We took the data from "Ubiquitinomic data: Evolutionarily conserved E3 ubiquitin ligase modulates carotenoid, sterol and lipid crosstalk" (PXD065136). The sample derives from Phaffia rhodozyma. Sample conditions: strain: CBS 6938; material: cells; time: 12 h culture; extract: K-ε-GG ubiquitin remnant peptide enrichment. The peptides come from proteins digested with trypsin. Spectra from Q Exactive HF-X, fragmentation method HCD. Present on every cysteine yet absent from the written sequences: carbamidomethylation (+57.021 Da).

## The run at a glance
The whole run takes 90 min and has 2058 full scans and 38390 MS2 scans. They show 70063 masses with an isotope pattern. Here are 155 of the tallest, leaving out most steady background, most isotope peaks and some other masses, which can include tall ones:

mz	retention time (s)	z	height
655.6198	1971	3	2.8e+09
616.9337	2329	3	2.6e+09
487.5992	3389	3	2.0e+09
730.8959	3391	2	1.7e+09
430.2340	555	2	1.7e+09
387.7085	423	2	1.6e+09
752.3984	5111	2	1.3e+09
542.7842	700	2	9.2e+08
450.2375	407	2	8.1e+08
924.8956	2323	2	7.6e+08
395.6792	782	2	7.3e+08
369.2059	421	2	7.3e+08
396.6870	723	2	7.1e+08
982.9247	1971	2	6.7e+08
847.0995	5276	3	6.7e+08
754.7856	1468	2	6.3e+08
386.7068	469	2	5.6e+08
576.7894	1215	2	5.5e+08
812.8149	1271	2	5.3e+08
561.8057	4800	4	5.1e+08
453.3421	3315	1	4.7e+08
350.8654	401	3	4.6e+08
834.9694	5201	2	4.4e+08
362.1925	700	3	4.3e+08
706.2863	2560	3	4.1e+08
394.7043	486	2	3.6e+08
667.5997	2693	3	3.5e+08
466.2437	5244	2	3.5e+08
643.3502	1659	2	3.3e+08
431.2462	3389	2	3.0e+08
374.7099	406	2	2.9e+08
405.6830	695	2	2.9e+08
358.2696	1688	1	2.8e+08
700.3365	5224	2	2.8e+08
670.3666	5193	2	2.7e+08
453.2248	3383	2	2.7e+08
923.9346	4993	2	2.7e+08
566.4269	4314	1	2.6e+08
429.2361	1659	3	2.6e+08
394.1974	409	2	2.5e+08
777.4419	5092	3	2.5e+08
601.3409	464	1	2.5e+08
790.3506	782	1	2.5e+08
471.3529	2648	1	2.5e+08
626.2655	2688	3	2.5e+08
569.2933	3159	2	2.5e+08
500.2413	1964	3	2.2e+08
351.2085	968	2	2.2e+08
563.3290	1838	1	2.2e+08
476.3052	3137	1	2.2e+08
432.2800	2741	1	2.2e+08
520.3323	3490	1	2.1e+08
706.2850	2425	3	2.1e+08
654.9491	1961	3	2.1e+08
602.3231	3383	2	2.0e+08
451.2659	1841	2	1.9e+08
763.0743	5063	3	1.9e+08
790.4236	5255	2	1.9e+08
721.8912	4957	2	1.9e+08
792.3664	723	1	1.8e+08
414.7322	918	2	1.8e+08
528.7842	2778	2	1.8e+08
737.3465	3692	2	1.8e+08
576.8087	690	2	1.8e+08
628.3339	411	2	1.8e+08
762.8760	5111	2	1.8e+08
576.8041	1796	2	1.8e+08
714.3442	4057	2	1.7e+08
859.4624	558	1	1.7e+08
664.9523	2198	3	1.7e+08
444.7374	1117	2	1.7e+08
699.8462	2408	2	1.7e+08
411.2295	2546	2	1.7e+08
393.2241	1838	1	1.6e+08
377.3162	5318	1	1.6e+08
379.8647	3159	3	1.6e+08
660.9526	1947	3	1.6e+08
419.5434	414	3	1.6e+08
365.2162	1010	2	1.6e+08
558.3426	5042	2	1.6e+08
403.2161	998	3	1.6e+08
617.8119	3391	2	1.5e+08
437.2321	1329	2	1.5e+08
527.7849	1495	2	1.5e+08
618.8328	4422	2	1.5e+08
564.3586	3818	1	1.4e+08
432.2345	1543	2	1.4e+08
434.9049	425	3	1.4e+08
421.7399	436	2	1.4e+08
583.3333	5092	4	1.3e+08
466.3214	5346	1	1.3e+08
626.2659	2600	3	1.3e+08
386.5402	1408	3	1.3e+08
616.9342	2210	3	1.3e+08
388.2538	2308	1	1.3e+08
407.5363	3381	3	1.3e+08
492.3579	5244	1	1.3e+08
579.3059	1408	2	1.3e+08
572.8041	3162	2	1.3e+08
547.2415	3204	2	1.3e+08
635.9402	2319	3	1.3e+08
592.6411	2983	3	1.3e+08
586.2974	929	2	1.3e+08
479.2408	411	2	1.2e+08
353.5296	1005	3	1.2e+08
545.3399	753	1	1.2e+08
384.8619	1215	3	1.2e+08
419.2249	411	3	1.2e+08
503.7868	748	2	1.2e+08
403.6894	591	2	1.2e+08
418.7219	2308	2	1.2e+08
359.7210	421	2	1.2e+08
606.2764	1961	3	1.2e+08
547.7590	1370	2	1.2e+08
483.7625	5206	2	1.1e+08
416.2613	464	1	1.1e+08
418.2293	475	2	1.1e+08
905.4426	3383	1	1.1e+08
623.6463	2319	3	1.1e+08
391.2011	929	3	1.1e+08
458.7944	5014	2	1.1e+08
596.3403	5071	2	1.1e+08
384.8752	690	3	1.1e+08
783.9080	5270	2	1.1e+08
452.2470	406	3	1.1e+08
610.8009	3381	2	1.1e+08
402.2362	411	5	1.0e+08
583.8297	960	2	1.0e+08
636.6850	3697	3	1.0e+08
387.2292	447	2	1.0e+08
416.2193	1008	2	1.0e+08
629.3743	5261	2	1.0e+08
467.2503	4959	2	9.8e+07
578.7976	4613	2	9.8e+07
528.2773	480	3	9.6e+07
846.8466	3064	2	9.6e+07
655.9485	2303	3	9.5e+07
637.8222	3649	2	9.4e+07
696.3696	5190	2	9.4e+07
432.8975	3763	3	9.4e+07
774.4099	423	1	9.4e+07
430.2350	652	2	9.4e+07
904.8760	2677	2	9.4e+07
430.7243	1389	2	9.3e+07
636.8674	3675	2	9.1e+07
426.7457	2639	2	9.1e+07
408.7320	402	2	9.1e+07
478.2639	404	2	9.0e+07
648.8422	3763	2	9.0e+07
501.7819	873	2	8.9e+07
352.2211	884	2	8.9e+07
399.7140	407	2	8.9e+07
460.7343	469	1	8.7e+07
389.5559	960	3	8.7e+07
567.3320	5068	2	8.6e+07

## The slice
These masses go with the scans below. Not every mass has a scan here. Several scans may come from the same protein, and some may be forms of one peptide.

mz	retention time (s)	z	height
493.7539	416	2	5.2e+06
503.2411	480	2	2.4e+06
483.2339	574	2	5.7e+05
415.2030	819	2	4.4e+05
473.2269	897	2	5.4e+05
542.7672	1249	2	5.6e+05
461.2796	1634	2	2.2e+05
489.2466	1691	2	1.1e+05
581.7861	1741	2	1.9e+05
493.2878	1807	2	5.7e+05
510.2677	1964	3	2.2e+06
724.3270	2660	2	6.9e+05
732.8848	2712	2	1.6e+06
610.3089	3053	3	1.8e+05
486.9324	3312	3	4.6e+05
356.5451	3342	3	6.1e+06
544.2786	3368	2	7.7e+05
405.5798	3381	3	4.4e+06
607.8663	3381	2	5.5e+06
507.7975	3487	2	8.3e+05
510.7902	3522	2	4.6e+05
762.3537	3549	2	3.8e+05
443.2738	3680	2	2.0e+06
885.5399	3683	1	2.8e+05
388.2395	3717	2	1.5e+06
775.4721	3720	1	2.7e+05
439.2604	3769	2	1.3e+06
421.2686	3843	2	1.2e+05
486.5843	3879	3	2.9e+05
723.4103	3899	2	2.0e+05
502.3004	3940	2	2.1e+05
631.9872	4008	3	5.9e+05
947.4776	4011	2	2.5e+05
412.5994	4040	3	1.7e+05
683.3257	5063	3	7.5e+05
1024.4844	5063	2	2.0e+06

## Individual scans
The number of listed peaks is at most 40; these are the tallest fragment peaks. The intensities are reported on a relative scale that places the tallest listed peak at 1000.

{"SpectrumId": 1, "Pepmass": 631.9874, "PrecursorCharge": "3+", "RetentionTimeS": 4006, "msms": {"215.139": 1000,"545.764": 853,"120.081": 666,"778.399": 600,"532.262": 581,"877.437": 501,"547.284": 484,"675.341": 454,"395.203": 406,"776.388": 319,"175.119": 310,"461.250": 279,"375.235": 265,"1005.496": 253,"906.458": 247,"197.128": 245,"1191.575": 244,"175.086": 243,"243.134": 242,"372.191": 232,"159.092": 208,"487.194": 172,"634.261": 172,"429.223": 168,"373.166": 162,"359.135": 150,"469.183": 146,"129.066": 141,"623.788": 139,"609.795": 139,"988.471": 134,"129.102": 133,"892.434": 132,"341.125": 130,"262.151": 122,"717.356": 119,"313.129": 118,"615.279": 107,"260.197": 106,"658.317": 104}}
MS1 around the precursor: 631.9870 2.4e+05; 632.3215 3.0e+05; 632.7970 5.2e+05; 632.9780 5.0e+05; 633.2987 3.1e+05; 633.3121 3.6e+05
First choice: EIFAK(gg)WQTTQGDISR, probability 99%
From: Predicted proline-serine-threonine phosphatase-interacting protein (PSTPIP) (A0A0F7SXV0, Phaffia rhodozyma)
Fragment matches:
215.14  a2+
120.08  imm(F)
877.44  y8+
547.28  y5+
675.34  y6+
776.39  y7+
175.12  y1+
461.25  internal FAK(gg)
375.24  y3+
1005.50  y9+
1191.58  y10+
243.13  b2+
372.19  b3-H2O+
159.09  imm(W)
429.22  internal K(gg)W
988.47  y9-NH3+
262.15  y2+
717.36  y11++
658.32  y6-NH3+

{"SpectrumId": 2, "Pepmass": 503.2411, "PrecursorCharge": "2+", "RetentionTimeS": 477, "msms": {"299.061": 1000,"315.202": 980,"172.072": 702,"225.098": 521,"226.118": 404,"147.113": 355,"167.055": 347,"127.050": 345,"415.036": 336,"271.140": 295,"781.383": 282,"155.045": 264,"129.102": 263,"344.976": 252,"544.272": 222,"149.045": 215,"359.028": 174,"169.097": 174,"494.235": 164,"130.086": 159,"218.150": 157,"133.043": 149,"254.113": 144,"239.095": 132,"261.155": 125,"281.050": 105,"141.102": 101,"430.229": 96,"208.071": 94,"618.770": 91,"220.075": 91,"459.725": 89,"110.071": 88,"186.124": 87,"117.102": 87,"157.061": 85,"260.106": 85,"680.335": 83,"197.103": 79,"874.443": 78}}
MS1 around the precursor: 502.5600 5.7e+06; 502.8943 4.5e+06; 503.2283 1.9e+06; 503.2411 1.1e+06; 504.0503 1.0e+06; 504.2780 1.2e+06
First choice: SHTNTGFGGK, probability 99%
From: RNA helicase (A0A0F7SIA1, Phaffia rhodozyma)
Fragment matches:
225.10  b2+
147.11  y1+
781.38  y8+
129.10  y1-H2O+
494.24  parent-H2O++
130.09  y1-NH3+
261.16  y3+
459.73  y9++
110.07  imm(H)
186.12  y2-H2O+
680.34  y7+
197.10  a2+

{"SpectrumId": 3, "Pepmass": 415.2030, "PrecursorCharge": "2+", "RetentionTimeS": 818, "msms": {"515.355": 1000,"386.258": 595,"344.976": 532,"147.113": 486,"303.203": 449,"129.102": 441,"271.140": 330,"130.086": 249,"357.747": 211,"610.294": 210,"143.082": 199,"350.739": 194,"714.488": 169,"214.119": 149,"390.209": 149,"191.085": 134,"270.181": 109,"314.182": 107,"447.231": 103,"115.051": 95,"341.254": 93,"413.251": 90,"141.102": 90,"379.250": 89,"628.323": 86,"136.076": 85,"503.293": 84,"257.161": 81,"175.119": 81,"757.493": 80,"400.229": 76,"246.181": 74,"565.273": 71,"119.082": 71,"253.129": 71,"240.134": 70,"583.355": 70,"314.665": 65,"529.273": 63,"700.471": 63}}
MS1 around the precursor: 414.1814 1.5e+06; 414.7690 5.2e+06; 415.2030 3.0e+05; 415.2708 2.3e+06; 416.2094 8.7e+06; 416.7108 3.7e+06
First choice: SNPMAPGR, probability 90%
From: Uncharacterized protein (A0A0F7SMV7, Phaffia rhodozyma)
Fragment matches:
271.14  a3+
628.32  y6+
175.12  y1+
400.23  y4+
314.67  y6++

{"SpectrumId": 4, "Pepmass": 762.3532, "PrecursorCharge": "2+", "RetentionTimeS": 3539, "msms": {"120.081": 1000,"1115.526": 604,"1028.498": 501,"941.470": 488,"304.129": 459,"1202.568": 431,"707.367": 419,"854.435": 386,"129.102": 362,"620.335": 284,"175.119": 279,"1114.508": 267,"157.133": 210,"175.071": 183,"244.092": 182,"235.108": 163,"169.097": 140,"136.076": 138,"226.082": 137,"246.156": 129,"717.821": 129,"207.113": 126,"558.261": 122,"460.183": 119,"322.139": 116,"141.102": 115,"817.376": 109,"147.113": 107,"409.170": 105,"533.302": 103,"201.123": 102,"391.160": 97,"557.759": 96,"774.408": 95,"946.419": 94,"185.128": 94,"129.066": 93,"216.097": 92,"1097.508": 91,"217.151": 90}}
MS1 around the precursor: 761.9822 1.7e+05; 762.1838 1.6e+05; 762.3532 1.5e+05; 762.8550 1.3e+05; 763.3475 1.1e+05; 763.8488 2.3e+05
First choice: SSFSSSSFSSSSLAR, probability 99%
From: Uncharacterized protein (A0A0F7SMV7, Phaffia rhodozyma)
Fragment matches:
120.08  imm(F)
1115.53  y11+
1028.50  y10+
941.47  y9+
304.13  b3-H2O+
1202.57  y12+
707.37  y7+
854.44  y8+
620.34  y6+
175.12  y1+
157.13  internal LA-CO
175.07  b2+
235.11  internal SF
246.16  y2+
207.11  internal SF-CO
322.14  b3+
409.17  b4+
533.30  y5+
201.12  internal SL
391.16  b4-H2O+
185.13  internal LA

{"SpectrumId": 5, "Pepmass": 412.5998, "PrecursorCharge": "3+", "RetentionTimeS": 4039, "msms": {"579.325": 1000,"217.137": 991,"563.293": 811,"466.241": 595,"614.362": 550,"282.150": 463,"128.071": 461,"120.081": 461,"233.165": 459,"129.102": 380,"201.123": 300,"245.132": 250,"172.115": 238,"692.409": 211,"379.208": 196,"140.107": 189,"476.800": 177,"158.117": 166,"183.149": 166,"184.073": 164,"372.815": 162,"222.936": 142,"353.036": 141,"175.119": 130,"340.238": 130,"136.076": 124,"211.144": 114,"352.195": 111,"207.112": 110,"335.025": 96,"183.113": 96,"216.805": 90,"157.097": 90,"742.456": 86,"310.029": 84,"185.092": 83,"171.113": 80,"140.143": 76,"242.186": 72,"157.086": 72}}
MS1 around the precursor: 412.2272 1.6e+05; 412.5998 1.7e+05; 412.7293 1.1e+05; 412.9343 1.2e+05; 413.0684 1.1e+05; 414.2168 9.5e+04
First choice: IGLPLKPSALAR, probability 85%
From: RNA helicase (A0A0F7SIA1, Phaffia rhodozyma)
Fragment matches:
614.36  y6+
476.80  y9++
175.12  y1+
742.46  y7+
171.11  b2+

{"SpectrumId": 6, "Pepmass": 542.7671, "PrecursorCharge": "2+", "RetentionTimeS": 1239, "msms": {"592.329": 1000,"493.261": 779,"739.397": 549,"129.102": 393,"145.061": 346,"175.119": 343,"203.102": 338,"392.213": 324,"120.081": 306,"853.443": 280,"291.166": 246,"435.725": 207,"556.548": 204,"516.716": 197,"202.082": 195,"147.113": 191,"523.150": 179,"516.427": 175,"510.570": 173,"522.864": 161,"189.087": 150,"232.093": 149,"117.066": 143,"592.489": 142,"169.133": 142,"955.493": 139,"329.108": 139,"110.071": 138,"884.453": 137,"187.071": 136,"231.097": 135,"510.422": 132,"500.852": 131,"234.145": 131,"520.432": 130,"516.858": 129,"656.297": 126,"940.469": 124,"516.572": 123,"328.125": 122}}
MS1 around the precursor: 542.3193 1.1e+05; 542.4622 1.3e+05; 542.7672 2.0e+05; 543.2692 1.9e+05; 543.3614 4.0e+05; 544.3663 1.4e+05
First choice: SGSNFVTTGSK, probability 99%
From: Predicted proline-serine-threonine phosphatase-interacting protein (PSTPIP) (A0A0F7SXV0, Phaffia rhodozyma)
Fragment matches:
592.33  y6+
493.26  y5+
739.40  y7+
129.10  y1-H2O+
145.06  b2+
203.10  internal TT
392.21  y4+
120.08  imm(F)
853.44  y8+
291.17  y3+
202.08  internal SN
147.11  y1+
232.09  b3+
117.07  a2+
329.11  b4-NH3+
234.15  y2+
940.47  y9+
328.13  b4-H2O+

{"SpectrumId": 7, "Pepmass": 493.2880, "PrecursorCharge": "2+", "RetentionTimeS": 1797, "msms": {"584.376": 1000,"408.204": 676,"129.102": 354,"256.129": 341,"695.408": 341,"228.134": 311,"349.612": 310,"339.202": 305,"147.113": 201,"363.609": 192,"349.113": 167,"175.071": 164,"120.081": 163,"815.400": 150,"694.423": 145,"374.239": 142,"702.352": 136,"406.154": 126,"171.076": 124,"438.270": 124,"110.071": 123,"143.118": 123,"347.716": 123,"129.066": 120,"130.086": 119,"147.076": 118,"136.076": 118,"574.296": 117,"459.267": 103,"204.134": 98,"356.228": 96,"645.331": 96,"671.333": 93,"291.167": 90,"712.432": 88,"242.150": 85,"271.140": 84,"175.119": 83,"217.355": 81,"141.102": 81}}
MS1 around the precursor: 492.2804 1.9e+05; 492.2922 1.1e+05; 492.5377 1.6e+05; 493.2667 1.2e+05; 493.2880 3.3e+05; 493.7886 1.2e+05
First choice: SSVQPIQVK, probability 99%
From: Predicted proline-serine-threonine phosphatase-interacting protein (PSTPIP) (A0A0F7SXV0, Phaffia rhodozyma)
Fragment matches:
584.38  y5+
129.10  y1-H2O+
256.13  b3-H2O+
695.41  y6-NH3+
339.20  internal QPI
147.11  y1+
175.07  b2+
374.24  y3+
438.27  internal VQPI
130.09  y1-NH3+
147.08  a2+
356.23  y3-H2O+
712.43  y6+

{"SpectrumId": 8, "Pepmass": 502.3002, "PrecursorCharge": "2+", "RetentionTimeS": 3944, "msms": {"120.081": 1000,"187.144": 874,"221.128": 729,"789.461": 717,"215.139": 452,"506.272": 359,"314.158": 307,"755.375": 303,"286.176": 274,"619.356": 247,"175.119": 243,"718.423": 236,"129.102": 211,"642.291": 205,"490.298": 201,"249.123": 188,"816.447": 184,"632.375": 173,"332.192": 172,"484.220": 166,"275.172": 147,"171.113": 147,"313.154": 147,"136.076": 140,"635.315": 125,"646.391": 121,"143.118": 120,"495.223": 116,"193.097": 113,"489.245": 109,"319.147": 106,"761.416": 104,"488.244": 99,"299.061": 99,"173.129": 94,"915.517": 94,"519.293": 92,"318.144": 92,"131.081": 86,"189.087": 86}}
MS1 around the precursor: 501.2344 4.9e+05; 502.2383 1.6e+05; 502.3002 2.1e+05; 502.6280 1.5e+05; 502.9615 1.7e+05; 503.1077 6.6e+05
First choice: unidentified

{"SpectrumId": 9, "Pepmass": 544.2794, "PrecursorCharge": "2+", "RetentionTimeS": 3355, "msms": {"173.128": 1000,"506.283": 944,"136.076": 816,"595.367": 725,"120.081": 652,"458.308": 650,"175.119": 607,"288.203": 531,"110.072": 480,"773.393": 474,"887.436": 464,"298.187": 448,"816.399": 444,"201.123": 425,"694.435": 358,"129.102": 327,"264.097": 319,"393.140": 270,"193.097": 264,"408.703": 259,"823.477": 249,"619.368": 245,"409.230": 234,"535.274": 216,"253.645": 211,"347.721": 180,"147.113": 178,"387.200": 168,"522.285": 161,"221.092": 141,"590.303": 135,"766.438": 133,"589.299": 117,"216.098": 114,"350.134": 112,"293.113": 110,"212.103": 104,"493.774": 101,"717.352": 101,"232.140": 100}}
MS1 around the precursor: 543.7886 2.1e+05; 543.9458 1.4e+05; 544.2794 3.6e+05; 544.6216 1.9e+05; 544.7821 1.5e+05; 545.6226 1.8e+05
First choice: TVNPSWDIR, probability 99%
From: Glycosyltransferase, DXD sugar-binding motif (A0A0F7SG65, Phaffia rhodozyma)
Fragment matches:
173.13  a2+
175.12  y1+
288.20  y2+
773.39  y6+
887.44  y7+
201.12  b2+
535.27  parent-H2O++
387.20  y6++
Probably co-isolated: GLHDINQSFLPPHR [z=3] - y3+ 409.23, y4+ 506.28, y5+ 619.37, y6+ 766.44

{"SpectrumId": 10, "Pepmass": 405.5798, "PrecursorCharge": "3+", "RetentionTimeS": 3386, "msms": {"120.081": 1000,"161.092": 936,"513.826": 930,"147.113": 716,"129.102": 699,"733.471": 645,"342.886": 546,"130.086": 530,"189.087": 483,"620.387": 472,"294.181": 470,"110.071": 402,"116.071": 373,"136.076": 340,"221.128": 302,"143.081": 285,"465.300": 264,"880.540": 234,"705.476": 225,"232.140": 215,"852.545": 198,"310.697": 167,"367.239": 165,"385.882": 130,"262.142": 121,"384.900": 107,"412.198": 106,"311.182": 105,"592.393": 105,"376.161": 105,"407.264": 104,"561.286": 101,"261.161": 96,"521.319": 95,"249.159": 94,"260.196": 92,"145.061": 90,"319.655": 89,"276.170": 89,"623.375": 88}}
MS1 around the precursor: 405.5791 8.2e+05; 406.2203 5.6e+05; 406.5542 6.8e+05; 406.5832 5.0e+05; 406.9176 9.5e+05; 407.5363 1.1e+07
First choice: TSPGRPIVLFK, probability 99%
From: Predicted proline-serine-threonine phosphatase-interacting protein (PSTPIP) (A0A0F7SXV0, Phaffia rhodozyma)
Fragment matches:
120.08  imm(F)
161.09  a2+
513.83  y9++
147.11  y1+
129.10  y1-H2O+
342.89  y9+++
130.09  y1-NH3+
189.09  b2+
620.39  internal PGRPIV
294.18  y2+
465.30  y8++
311.18  internal PGR
407.26  y3+
261.16  internal LF
521.32  internal PGRPI
276.17  y2-H2O+

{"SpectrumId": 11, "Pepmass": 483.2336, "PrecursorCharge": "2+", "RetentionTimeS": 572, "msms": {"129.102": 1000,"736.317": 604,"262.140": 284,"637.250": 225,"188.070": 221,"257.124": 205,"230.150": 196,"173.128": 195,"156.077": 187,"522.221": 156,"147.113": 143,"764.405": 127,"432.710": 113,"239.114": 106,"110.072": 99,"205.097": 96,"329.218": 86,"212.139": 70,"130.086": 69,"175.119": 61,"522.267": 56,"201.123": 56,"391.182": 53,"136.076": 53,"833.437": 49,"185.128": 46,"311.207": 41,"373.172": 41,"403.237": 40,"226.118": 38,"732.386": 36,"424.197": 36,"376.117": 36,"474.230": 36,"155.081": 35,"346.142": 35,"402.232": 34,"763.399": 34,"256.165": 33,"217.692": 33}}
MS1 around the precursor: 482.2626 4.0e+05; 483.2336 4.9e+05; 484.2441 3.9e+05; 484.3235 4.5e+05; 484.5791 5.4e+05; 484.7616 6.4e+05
First choice: TKVDMEDK, probability 99%
From: RNA helicase (A0A0F7SIA1, Phaffia rhodozyma)
Fragment matches:
129.10  y1-H2O+
736.32  y6+
262.14  y2+
637.25  y5+
230.15  b2+
522.22  y4+
147.11  y1+
432.71  y7++
329.22  b3+
212.14  b2-H2O+
130.09  y1-NH3+
391.18  y3+
311.21  b3-H2O+
373.17  y3-H2O+
424.20  y7-NH3++
376.12  internal DME
474.23  parent-H2O++
346.14  internal VDM

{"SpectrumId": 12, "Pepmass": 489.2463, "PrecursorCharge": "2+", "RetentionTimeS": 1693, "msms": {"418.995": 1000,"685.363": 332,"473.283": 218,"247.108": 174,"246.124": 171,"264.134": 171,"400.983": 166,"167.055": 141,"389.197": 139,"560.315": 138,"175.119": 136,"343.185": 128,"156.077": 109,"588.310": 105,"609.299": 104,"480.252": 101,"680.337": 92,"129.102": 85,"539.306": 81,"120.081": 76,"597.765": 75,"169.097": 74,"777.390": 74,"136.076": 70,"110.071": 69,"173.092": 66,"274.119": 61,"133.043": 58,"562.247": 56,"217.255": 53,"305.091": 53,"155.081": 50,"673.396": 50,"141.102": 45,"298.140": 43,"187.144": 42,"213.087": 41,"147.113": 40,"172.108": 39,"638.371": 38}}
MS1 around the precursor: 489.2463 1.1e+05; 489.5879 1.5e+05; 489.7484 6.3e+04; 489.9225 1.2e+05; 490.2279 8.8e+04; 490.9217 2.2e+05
First choice: SGCISIANR, probability 90%
From: Vacuolar fusion protein MON1 (A0A0F7SSM3, Phaffia rhodozyma)
Fragment matches:
473.28  y4+
560.32  y5+
175.12  y1+
133.04  imm(C(cam))
305.09  b3+
673.40  y6+

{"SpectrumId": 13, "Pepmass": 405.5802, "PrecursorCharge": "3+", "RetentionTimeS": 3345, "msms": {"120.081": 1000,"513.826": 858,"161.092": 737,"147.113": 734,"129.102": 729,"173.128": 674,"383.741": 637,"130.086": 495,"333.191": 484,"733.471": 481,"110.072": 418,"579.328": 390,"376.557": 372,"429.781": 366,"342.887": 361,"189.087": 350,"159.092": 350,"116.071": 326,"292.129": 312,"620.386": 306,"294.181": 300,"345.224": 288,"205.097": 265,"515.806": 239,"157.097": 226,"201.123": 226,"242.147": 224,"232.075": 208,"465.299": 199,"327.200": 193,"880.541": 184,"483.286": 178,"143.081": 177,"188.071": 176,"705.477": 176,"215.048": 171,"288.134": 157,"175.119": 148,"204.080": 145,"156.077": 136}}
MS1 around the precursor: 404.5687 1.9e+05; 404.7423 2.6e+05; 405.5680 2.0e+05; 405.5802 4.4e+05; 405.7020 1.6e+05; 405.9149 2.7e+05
Same precursor as scan 10. Recurring here: that scan's b2+, y1+, y2+, y8++, y9++ and y9+++.
First choice: TSPGRPIVLFK, probability 90%
From: Predicted proline-serine-threonine phosphatase-interacting protein (PSTPIP) (A0A0F7SXV0, Phaffia rhodozyma)
Fragment matches:
120.08  imm(F)
513.83  y9++
161.09  a2+
147.11  y1+
129.10  y1-H2O+
130.09  y1-NH3+
342.89  y9+++
189.09  b2+
620.39  internal PGRPIV
294.18  y2+
465.30  y8++

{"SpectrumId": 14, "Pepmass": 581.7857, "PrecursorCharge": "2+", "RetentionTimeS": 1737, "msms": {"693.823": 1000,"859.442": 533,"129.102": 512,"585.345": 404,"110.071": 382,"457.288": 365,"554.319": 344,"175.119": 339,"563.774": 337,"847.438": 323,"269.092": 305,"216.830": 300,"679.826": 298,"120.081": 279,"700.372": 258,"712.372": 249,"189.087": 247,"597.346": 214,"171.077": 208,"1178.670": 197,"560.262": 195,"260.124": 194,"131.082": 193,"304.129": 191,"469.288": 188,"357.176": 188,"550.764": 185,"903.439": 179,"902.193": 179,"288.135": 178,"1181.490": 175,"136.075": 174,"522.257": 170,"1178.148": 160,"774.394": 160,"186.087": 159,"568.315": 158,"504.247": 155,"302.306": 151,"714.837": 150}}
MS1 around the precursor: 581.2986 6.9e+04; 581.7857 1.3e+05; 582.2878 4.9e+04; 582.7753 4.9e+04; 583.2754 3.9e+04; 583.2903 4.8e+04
First choice: no reliable match

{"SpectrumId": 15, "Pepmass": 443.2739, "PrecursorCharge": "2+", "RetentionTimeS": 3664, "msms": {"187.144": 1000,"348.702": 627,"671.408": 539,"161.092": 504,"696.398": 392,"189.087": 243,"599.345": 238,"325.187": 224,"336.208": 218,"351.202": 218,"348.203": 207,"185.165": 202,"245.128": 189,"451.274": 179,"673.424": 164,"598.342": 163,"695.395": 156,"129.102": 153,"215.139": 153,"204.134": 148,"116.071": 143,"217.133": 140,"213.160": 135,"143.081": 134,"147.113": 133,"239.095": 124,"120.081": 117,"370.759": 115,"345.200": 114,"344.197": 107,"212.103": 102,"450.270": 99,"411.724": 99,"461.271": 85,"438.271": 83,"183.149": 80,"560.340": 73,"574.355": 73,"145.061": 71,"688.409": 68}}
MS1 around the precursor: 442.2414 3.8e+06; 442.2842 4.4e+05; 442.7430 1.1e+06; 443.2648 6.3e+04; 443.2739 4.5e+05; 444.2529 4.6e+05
First choice: TLPNLLSK, probability 90%
From: Uncharacterized protein (A0A0F7SMV7, Phaffia rhodozyma)
Fragment matches:
187.14  a2+
671.41  y6+
325.19  internal LPN
336.21  y6++
129.10  y1-H2O+
215.14  b2+
147.11  y1+
438.27  internal LPNL
574.36  y5+

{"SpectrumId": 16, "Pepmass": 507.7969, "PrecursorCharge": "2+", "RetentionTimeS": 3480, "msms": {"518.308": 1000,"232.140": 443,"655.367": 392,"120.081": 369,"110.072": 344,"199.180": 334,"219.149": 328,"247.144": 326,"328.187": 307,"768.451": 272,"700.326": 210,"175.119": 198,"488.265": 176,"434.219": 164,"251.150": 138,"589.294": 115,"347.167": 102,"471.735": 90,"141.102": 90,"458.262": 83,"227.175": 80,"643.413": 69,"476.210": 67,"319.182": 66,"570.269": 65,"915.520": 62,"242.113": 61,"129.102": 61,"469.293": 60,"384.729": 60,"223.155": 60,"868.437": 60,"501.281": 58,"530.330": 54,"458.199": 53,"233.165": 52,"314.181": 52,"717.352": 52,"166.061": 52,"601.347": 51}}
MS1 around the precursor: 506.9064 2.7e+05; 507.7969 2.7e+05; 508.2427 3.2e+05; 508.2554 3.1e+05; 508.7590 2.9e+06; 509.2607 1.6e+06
First choice: VFIHPFVR, probability 99%
From: Mitochondrial/chloroplast ribosomal protein L6 (A0A0F7SFN6, Phaffia rhodozyma)
Fragment matches:
518.31  y4+
655.37  y5+
120.08  imm(F)
110.07  imm(H)
219.15  a2+
247.14  b2+
328.19  y5++
768.45  y6+
175.12  y1+
251.15  internal IH
458.26  y7++
915.52  y7+
384.73  y6++
223.16  internal IH-CO
501.28  y4-NH3+

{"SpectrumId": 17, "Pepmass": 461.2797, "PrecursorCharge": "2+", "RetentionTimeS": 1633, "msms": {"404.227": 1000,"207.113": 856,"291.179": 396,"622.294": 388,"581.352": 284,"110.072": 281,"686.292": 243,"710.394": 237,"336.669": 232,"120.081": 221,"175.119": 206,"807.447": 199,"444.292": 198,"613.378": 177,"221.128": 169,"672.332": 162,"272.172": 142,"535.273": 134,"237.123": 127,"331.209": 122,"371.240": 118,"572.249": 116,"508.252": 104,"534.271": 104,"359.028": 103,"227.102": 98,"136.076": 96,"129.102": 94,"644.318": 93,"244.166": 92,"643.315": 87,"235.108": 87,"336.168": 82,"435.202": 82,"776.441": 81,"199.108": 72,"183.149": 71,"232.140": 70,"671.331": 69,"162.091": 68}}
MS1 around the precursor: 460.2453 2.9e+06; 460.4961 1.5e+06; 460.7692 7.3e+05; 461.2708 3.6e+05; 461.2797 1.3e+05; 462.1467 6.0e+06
First choice: HSIQVLPK, probability 60%
From: Adp-ribosylation factor gtpase-activating protein agd5 (A0A0F7SR34, Phaffia rhodozyma), if the peptide is right
Fragment matches:
110.07  imm(H)
129.10  y1-H2O+
244.17  y2+
Probably co-isolated: IPEHLVGR [z=2] - y1+ 175.12, y2+ 232.14, y3+ 331.21, y4+ 444.29, y5+ 581.35, y6+ 710.39, y7+ 807.45

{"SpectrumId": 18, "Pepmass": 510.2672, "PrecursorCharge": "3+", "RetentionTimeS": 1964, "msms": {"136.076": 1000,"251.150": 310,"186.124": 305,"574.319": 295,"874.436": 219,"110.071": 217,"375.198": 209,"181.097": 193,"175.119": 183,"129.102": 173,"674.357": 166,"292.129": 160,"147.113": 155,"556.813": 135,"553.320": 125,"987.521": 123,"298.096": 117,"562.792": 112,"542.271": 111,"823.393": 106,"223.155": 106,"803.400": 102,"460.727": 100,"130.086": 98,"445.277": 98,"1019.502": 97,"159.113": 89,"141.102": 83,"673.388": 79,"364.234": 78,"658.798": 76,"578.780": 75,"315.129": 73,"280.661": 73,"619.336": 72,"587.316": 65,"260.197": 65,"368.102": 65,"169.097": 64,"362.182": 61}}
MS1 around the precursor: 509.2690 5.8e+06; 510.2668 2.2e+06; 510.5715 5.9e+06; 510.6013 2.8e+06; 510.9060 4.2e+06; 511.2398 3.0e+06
First choice: YQLHIAEGK(gg)AER, probability 99%
From: Predicted proline-serine-threonine phosphatase-interacting protein (PSTPIP) (A0A0F7SXV0, Phaffia rhodozyma)
Fragment matches:
136.08  imm(Y)
251.15  internal LH
874.44  y7+
110.07  imm(H)
375.20  y3+
175.12  y1+
674.36  y5+
292.13  b2+
987.52  y8+
562.79  y9++
542.27  b4+
223.16  internal LH-CO
803.40  y6+
364.23  internal LHI
619.34  y10++

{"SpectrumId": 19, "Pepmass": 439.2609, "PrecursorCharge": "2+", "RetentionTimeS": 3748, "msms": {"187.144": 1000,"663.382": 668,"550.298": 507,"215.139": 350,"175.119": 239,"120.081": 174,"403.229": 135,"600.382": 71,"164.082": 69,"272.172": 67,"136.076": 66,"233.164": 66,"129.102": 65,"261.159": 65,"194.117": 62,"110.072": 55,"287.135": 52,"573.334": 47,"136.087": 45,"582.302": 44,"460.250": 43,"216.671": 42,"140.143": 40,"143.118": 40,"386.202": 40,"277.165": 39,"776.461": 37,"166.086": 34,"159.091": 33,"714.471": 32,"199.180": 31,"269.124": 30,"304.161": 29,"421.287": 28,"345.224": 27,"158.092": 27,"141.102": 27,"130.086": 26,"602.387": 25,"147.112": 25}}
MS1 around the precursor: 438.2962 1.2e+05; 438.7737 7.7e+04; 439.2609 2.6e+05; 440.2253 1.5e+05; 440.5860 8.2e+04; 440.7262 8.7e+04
First choice: TLIFVER, probability 99%
From: RNA helicase (A0A0F7SIA1, Phaffia rhodozyma)
Fragment matches:
187.14  a2+
663.38  y5+
550.30  y4+
215.14  b2+
175.12  y1+
120.08  imm(F)
403.23  y3+
233.16  internal IF-CO
261.16  internal IF
287.14  y2-NH3+
386.20  y3-NH3+
776.46  y6+
304.16  y2+
158.09  y1-NH3+

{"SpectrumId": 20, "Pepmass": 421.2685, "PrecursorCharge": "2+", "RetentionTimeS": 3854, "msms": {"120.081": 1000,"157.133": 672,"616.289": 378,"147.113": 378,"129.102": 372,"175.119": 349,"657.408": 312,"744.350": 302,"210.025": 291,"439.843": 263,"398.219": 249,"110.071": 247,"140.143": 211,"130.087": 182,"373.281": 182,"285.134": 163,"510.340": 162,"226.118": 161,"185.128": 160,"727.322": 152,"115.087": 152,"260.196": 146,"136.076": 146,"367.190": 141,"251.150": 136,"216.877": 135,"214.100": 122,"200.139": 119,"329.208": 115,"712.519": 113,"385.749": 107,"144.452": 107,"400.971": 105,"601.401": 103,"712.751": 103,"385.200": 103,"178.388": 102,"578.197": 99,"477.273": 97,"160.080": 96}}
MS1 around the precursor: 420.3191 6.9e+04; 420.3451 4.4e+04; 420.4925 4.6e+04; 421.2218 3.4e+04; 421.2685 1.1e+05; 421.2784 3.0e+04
First choice: ALFHLLK, probability 99%
From: Uncharacterized protein (A0A0F7SMV7, Phaffia rhodozyma)
Fragment matches:
120.08  imm(F)
157.13  a2+
147.11  y1+
129.10  y1-H2O+
657.41  y5+
398.22  internal LFH
110.07  imm(H)
130.09  y1-NH3+
373.28  y3+
285.13  internal FH
510.34  y4+
185.13  b2+
260.20  y2+
251.15  internal HL
329.21  y5++
385.75  y6++

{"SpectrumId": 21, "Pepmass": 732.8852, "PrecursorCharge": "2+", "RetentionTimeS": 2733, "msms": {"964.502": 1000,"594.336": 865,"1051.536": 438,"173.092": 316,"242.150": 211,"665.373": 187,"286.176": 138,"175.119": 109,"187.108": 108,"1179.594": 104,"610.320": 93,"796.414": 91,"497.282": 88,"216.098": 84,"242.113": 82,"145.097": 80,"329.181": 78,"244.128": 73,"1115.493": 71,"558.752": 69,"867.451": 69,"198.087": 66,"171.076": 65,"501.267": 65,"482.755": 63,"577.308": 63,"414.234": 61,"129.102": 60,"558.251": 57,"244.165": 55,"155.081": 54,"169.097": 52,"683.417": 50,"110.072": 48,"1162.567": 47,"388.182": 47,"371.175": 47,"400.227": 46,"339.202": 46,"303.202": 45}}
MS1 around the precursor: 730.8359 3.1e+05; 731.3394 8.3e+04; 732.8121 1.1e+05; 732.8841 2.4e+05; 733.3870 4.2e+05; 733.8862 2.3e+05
First choice: TALQSPAMAPPPQR, probability 99%
From: Predicted proline-serine-threonine phosphatase-interacting protein (PSTPIP) (A0A0F7SXV0, Phaffia rhodozyma)
Fragment matches:
964.50  y9+
594.34  y5+
1051.54  y10+
173.09  b2+
242.15  internal LQ
665.37  y6+
286.18  b3+
175.12  y1+
1179.59  y11+
796.41  y7+
497.28  y4+
216.10  internal QS
145.10  a2+
329.18  internal LQS
867.45  y8+
198.09  internal QS-H2O
501.27  b5+
482.76  y9++
577.31  y5-NH3+
414.23  b4+
155.08  b2-H2O+
169.10  internal PA
1162.57  y11-NH3+
371.18  internal PAMA
400.23  y3+

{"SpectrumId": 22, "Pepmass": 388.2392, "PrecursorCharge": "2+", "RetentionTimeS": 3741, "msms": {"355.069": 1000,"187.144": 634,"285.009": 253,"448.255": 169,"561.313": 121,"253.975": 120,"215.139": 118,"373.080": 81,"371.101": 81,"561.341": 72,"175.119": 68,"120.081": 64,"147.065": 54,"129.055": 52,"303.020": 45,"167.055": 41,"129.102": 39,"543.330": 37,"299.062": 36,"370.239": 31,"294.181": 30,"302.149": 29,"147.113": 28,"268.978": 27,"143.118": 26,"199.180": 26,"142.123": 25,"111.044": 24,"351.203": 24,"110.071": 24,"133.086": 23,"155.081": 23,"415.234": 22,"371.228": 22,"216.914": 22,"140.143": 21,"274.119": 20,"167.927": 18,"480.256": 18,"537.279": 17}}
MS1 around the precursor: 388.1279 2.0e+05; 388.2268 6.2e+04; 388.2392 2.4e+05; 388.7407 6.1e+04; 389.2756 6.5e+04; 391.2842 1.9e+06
First choice: TILPGFK, probability 99%
From: RNA helicase (A0A0F7SIA1, Phaffia rhodozyma)
Fragment matches:
187.14  a2+
448.26  y4+
215.14  b2+
561.34  y5+
120.08  imm(F)
129.10  y1-H2O+
294.18  y2+
302.15  internal PGF
147.11  y1+
351.20  y3+
415.23  internal LPGF

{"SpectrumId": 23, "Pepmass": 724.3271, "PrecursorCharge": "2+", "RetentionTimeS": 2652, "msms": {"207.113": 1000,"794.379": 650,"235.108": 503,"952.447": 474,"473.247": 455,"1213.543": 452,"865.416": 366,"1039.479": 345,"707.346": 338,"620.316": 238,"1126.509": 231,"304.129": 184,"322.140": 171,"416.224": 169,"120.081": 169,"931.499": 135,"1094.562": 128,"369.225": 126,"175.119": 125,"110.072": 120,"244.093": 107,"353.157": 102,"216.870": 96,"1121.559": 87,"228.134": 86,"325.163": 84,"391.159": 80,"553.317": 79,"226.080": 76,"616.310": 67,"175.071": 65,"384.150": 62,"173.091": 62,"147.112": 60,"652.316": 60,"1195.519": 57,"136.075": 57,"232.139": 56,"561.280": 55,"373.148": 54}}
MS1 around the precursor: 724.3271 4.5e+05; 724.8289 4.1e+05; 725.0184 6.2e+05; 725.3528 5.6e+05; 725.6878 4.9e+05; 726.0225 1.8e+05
First choice: SFSSSSASSFGPSGR, probability 99%
From: Uncharacterized protein (A0A0F7SMV7, Phaffia rhodozyma)
Fragment matches:
207.11  a2+
794.38  y8+
235.11  b2+
952.45  y10+
473.25  y5+
1213.54  y13+
865.42  y9+
1039.48  y11+
707.35  y7+
620.32  y6+
1126.51  y12+
304.13  b3-H2O+
322.14  b3+
416.22  y4+
120.08  imm(F)
175.12  y1+
391.16  b4-H2O+
175.07  internal SS
232.14  y2+

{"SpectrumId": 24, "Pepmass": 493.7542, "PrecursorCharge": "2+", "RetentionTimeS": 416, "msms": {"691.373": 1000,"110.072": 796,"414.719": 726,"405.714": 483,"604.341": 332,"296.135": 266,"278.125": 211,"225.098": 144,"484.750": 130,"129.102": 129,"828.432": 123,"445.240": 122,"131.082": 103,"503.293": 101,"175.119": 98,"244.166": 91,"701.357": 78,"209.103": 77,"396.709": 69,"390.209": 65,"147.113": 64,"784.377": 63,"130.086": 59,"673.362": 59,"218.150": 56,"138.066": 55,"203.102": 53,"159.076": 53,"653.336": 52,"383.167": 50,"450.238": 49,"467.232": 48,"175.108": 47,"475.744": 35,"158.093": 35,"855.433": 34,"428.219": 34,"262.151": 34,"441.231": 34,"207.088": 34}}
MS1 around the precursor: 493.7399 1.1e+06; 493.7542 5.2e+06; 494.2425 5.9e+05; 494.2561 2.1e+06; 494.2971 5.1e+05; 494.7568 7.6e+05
First choice: SAHSTLQSR, probability 99%
From: Predicted proline-serine-threonine phosphatase-interacting protein (PSTPIP) (A0A0F7SXV0, Phaffia rhodozyma)
Fragment matches:
691.37  y6+
110.07  imm(H)
414.72  y7++
405.71  y7-H2O++
604.34  y5+
296.14  b3+
278.13  b3-H2O+
225.10  internal HS
484.75  parent-H2O++
828.43  y7+
131.08  a2+
503.29  y4+
175.12  y1+
209.10  internal AH
390.21  y3+
673.36  y6-H2O+
159.08  b2+
383.17  b4+
450.24  y8++
158.09  y1-NH3+
262.15  y2+
441.23  y8-H2O++
207.09  internal HS-H2O

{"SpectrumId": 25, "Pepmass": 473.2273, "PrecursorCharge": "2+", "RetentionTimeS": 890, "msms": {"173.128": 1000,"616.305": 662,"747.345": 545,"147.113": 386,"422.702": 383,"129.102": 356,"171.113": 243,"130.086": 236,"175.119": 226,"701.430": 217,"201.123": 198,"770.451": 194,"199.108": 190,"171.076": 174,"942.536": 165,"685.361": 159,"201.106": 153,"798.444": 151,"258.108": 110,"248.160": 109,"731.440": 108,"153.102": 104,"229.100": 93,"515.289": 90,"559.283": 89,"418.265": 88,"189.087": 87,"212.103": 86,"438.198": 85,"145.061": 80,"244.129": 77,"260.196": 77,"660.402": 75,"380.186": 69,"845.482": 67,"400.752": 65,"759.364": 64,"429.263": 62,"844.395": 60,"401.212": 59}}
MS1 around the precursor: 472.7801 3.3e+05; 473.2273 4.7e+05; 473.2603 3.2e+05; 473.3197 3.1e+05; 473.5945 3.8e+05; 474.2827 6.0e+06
First choice: TPMGGTPER, probability 99%
From: Uncharacterized protein (A0A0F7SMV7, Phaffia rhodozyma)
Fragment matches:
616.31  y6+
747.35  y7+
422.70  y8++
171.11  a2+
175.12  y1+
199.11  b2+
559.28  y5+
844.40  y8+
401.21  y3+
Probably co-isolated: SGVSRPTIK [z=2] - b2+ 145.06, y1+ 147.11, b3+ 244.13, y2+ 260.20, b7+ 685.36, y6+ 701.43, b8+ 798.44

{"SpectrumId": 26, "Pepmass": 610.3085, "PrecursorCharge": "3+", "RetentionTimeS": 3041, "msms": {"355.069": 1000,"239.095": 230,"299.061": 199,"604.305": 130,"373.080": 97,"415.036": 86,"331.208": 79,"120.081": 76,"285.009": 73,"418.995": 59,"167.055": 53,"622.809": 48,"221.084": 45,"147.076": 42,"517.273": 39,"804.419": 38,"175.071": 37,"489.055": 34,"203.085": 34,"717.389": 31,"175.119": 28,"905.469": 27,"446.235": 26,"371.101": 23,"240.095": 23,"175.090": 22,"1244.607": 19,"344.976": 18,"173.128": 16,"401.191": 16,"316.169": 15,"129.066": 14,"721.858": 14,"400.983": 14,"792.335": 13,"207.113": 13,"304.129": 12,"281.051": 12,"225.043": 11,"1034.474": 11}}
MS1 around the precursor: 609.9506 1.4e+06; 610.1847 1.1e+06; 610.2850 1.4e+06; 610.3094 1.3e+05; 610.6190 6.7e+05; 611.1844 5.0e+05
First choice: MAIAPTPIK(gg)ETEEER, probability 90%
From: Predicted proline-serine-threonine phosphatase-interacting protein (PSTPIP) (A0A0F7SXV0, Phaffia rhodozyma)
Fragment matches:
604.31  parent-H2O+++
622.81  y9++
203.09  b2+
175.12  y1+
175.09  a2+
1244.61  y9+
316.17  b3+
721.86  y11++
792.34  y6+
1034.47  y7+

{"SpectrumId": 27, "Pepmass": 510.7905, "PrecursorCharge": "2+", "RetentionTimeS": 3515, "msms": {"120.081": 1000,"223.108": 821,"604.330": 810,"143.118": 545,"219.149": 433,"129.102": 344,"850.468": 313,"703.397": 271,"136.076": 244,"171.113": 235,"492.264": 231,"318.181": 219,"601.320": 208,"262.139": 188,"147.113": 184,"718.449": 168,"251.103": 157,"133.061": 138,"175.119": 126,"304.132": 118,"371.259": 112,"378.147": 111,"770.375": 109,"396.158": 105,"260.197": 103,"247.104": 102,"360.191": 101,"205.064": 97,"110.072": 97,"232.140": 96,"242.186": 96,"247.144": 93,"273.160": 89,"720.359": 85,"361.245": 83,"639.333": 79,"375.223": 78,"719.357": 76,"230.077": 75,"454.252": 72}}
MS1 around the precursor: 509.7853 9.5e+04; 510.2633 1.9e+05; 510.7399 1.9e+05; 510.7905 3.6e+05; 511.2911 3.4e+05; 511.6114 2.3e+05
First choice: GIFVGGETIK, probability 99%
From: Mitochondrial/chloroplast ribosomal protein L6 (A0A0F7SFN6, Phaffia rhodozyma)
Fragment matches:
120.08  imm(F)
604.33  y6+
143.12  a2+
219.15  internal FV-CO
129.10  y1-H2O+
850.47  y8+
703.40  y7+
171.11  b2+
318.18  b3+
147.11  y1+
260.20  y2+
242.19  y2-H2O+
247.14  internal FV
361.25  y3+

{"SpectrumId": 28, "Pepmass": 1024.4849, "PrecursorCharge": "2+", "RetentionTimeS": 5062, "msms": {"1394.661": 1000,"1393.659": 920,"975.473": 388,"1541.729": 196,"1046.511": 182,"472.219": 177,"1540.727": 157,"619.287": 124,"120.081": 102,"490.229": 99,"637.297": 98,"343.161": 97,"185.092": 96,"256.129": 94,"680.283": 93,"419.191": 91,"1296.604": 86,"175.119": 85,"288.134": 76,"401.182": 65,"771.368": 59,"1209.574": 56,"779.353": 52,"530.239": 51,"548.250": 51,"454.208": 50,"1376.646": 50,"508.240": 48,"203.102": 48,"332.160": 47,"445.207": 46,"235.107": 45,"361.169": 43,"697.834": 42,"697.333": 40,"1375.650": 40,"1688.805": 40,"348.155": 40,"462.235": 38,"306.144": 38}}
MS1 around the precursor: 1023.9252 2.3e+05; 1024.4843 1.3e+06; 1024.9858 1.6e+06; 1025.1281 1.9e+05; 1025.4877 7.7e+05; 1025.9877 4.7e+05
First choice: TTASFFPSYAPVVSSSEDR, probability 99%
From: Uncharacterized conserved protein (A0A0F7SHG5, Phaffia rhodozyma)
Fragment matches:
1394.66  y13+ isotope
1393.66  y13+
975.47  y9+
1541.73  y14+ isotope
1046.51  y10+
1540.73  y14+
120.08  imm(F)
490.23  b5-H2O+
637.30  b6-H2O+
343.16  b4-H2O+
185.09  b2-H2O+
256.13  b3-H2O+
680.28  y6+
419.19  y3+
1296.60  y12+
175.12  y1+
288.13  internal ASF-H2O
401.18  y3-H2O+
1209.57  y11+
779.35  y7+
1376.65  y13-H2O+ isotope
508.24  b5+
203.10  b2+
332.16  internal FPS
235.11  internal SF
361.17  b4+
697.83  y13++ isotope
697.33  y13++
1375.65  y13-H2O+
348.16  internal PSY
306.14  internal ASF

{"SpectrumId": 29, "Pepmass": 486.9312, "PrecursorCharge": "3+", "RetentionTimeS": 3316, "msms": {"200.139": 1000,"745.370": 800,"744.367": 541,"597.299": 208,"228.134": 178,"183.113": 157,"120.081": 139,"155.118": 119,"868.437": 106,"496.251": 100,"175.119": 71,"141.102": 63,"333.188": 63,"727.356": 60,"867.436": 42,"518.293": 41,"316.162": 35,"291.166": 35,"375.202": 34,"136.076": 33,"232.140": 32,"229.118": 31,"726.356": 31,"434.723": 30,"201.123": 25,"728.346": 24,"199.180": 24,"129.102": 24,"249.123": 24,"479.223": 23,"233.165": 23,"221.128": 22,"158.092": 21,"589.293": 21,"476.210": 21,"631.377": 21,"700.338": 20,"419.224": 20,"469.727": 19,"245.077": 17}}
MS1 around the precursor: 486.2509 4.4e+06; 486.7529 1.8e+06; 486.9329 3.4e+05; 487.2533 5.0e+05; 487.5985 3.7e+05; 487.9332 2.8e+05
First choice: LDEVEK(gg)IVQSGK, probability 90%
From: Predicted proline-serine-threonine phosphatase-interacting protein (PSTPIP) (A0A0F7SXV0, Phaffia rhodozyma)
Fragment matches:
518.29  y5+
291.17  y3+
229.12  b2+
201.12  a2+
129.10  y1-H2O+
631.38  y6+
419.22  y4+
Probably co-isolated: NIFTYGTR [z=2] - y1+ 175.12, b2+ 228.13, y3+ 333.19, b3+ 375.20, y4+ 496.25, y5+ 597.30, y6+ 744.37

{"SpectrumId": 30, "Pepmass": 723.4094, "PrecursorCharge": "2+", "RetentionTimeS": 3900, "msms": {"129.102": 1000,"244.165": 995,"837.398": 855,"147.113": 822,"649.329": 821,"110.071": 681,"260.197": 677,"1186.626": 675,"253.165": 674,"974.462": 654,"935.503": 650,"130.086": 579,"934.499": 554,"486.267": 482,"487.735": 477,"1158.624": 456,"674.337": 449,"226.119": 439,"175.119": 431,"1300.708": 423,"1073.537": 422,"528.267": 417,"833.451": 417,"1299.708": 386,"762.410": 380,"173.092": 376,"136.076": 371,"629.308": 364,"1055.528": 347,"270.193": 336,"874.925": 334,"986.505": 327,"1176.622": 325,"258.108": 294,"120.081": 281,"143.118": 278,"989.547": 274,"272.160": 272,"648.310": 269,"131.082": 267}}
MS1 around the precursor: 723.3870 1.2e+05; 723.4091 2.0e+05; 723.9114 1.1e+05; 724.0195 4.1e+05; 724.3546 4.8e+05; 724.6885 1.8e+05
First choice: no confident match

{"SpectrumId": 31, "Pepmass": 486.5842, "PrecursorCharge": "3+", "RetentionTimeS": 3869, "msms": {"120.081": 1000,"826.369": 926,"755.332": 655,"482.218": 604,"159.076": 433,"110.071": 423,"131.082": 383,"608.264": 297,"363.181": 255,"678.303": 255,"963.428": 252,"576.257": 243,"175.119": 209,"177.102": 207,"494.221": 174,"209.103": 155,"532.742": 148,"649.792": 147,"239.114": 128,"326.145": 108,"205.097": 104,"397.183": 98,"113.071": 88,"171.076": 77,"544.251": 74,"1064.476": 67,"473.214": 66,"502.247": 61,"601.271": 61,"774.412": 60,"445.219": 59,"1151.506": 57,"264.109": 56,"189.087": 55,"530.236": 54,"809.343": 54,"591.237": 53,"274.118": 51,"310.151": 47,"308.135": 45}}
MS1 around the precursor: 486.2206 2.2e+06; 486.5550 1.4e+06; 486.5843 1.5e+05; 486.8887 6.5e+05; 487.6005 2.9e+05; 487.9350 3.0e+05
First choice: TDPAWIDLK(gg)ER, probability 60%
From: Adp-ribosylation factor gtpase-activating protein agd5 (A0A0F7SR34, Phaffia rhodozyma), if the peptide is right
Fragment matches:
175.12  y1+
774.41  y5+
189.09  a2+
Probably co-isolated: TGFSTHAFNMGMR [z=3] - b2+ 159.08, y3+ 363.18, b5+ 494.22, y5+ 608.26, y6+ 755.33, y7+ 826.37, b9+ 963.43, y9+ 1064.48, y10+ 1151.51

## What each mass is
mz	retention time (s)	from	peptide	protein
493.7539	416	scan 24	SAHSTLQSR	Predicted proline-serine-threonine phosphatase-interacting protein (PSTPIP) (A0A0F7SXV0)
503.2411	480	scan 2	SHTNTGFGGK	RNA helicase (A0A0F7SIA1)
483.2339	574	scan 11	TKVDMEDK	RNA helicase (A0A0F7SIA1)
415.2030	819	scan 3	SNPMAPGR	Uncharacterized protein (A0A0F7SMV7)
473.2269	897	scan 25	TPMGGTPER	Uncharacterized protein (A0A0F7SMV7)
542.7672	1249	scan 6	SGSNFVTTGSK	Predicted proline-serine-threonine phosphatase-interacting protein (PSTPIP) (A0A0F7SXV0)
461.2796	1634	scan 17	HSIQVLPK (uncertain)	Adp-ribosylation factor gtpase-activating protein agd5 (A0A0F7SR34), if the peptide is right
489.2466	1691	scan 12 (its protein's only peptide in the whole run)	SGCISIANR	Vacuolar fusion protein MON1 (A0A0F7SSM3) (rests on one peptide)
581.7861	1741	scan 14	unknown	-
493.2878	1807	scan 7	SSVQPIQVK	Predicted proline-serine-threonine phosphatase-interacting protein (PSTPIP) (A0A0F7SXV0)
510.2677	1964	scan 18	YQLHIAEGK(gg)AER	Predicted proline-serine-threonine phosphatase-interacting protein (PSTPIP) (A0A0F7SXV0)
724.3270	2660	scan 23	SFSSSSASSFGPSGR	Uncharacterized protein (A0A0F7SMV7)
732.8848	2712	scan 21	TALQSPAMAPPPQR	Predicted proline-serine-threonine phosphatase-interacting protein (PSTPIP) (A0A0F7SXV0)
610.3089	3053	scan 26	MAIAPTPIK(gg)ETEEER	Predicted proline-serine-threonine phosphatase-interacting protein (PSTPIP) (A0A0F7SXV0)
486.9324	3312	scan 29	LDEVEK(gg)IVQSGK	Predicted proline-serine-threonine phosphatase-interacting protein (PSTPIP) (A0A0F7SXV0)
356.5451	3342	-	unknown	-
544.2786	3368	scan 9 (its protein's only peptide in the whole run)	TVNPSWDIR	Glycosyltransferase, DXD sugar-binding motif (A0A0F7SG65) (rests on one peptide)
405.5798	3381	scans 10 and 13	TSPGRPIVLFK	Predicted proline-serine-threonine phosphatase-interacting protein (PSTPIP) (A0A0F7SXV0)
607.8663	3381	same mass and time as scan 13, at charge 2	TSPGRPIVLFK	Predicted proline-serine-threonine phosphatase-interacting protein (PSTPIP) (A0A0F7SXV0)
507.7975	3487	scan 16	VFIHPFVR	Mitochondrial/chloroplast ribosomal protein L6 (A0A0F7SFN6)
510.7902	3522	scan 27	GIFVGGETIK	Mitochondrial/chloroplast ribosomal protein L6 (A0A0F7SFN6)
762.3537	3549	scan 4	SSFSSSSFSSSSLAR	Uncharacterized protein (A0A0F7SMV7)
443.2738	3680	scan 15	TLPNLLSK	Uncharacterized protein (A0A0F7SMV7)
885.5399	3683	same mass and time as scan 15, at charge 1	TLPNLLSK	Uncharacterized protein (A0A0F7SMV7)
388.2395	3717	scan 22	TILPGFK	RNA helicase (A0A0F7SIA1)
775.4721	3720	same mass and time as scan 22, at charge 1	TILPGFK	RNA helicase (A0A0F7SIA1)
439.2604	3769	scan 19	TLIFVER	RNA helicase (A0A0F7SIA1)
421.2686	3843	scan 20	ALFHLLK	Uncharacterized protein (A0A0F7SMV7)
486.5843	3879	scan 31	TDPAWIDLK(gg)ER (uncertain)	Adp-ribosylation factor gtpase-activating protein agd5 (A0A0F7SR34), if the peptide is right
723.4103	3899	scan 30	unknown	-
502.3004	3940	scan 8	unknown	-
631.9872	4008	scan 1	EIFAK(gg)WQTTQGDISR	Predicted proline-serine-threonine phosphatase-interacting protein (PSTPIP) (A0A0F7SXV0)
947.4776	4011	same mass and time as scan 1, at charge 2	EIFAK(gg)WQTTQGDISR	Predicted proline-serine-threonine phosphatase-interacting protein (PSTPIP) (A0A0F7SXV0)
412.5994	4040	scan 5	IGLPLKPSALAR	RNA helicase (A0A0F7SIA1)
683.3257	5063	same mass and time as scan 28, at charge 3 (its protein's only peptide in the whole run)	TTASFFPSYAPVVSSSEDR	Uncharacterized conserved protein (A0A0F7SHG5) (rests on one peptide)
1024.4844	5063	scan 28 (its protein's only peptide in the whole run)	TTASFFPSYAPVVSSSEDR	Uncharacterized conserved protein (A0A0F7SHG5) (rests on one peptide)

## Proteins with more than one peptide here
- Scans 1, 6, 7, 10, 13, 18, 21, 24, 26 and 29: 9 peptides of Predicted proline-serine-threonine phosphatase-interacting protein (PSTPIP) (A0A0F7SXV0, Phaffia rhodozyma). These scans cover residues 24-32, 205-219, 389-399, 466-480, 489-502, 706-728, 837-845 and 869-880 of its 884 residues.
- Scans 2, 5, 11, 19 and 22: 5 peptides of RNA helicase (A0A0F7SIA1, Phaffia rhodozyma). These scans cover residues 180-191, 325-332, 701-707, 847-856 and 904-910 of its 1113 residues.
- Scans 3, 4, 15, 20, 23 and 25: 6 peptides of Uncharacterized protein (A0A0F7SMV7, Phaffia rhodozyma). These scans cover residues 20-27, 77-84, 222-236, 288-294, 508-516 and 604-618 of its 777 residues.
- Scans 16 and 27: 2 peptides of Mitochondrial/chloroplast ribosomal protein L6 (A0A0F7SFN6, Phaffia rhodozyma). These scans cover residues 86-93 and 235-244 of its 251 residues.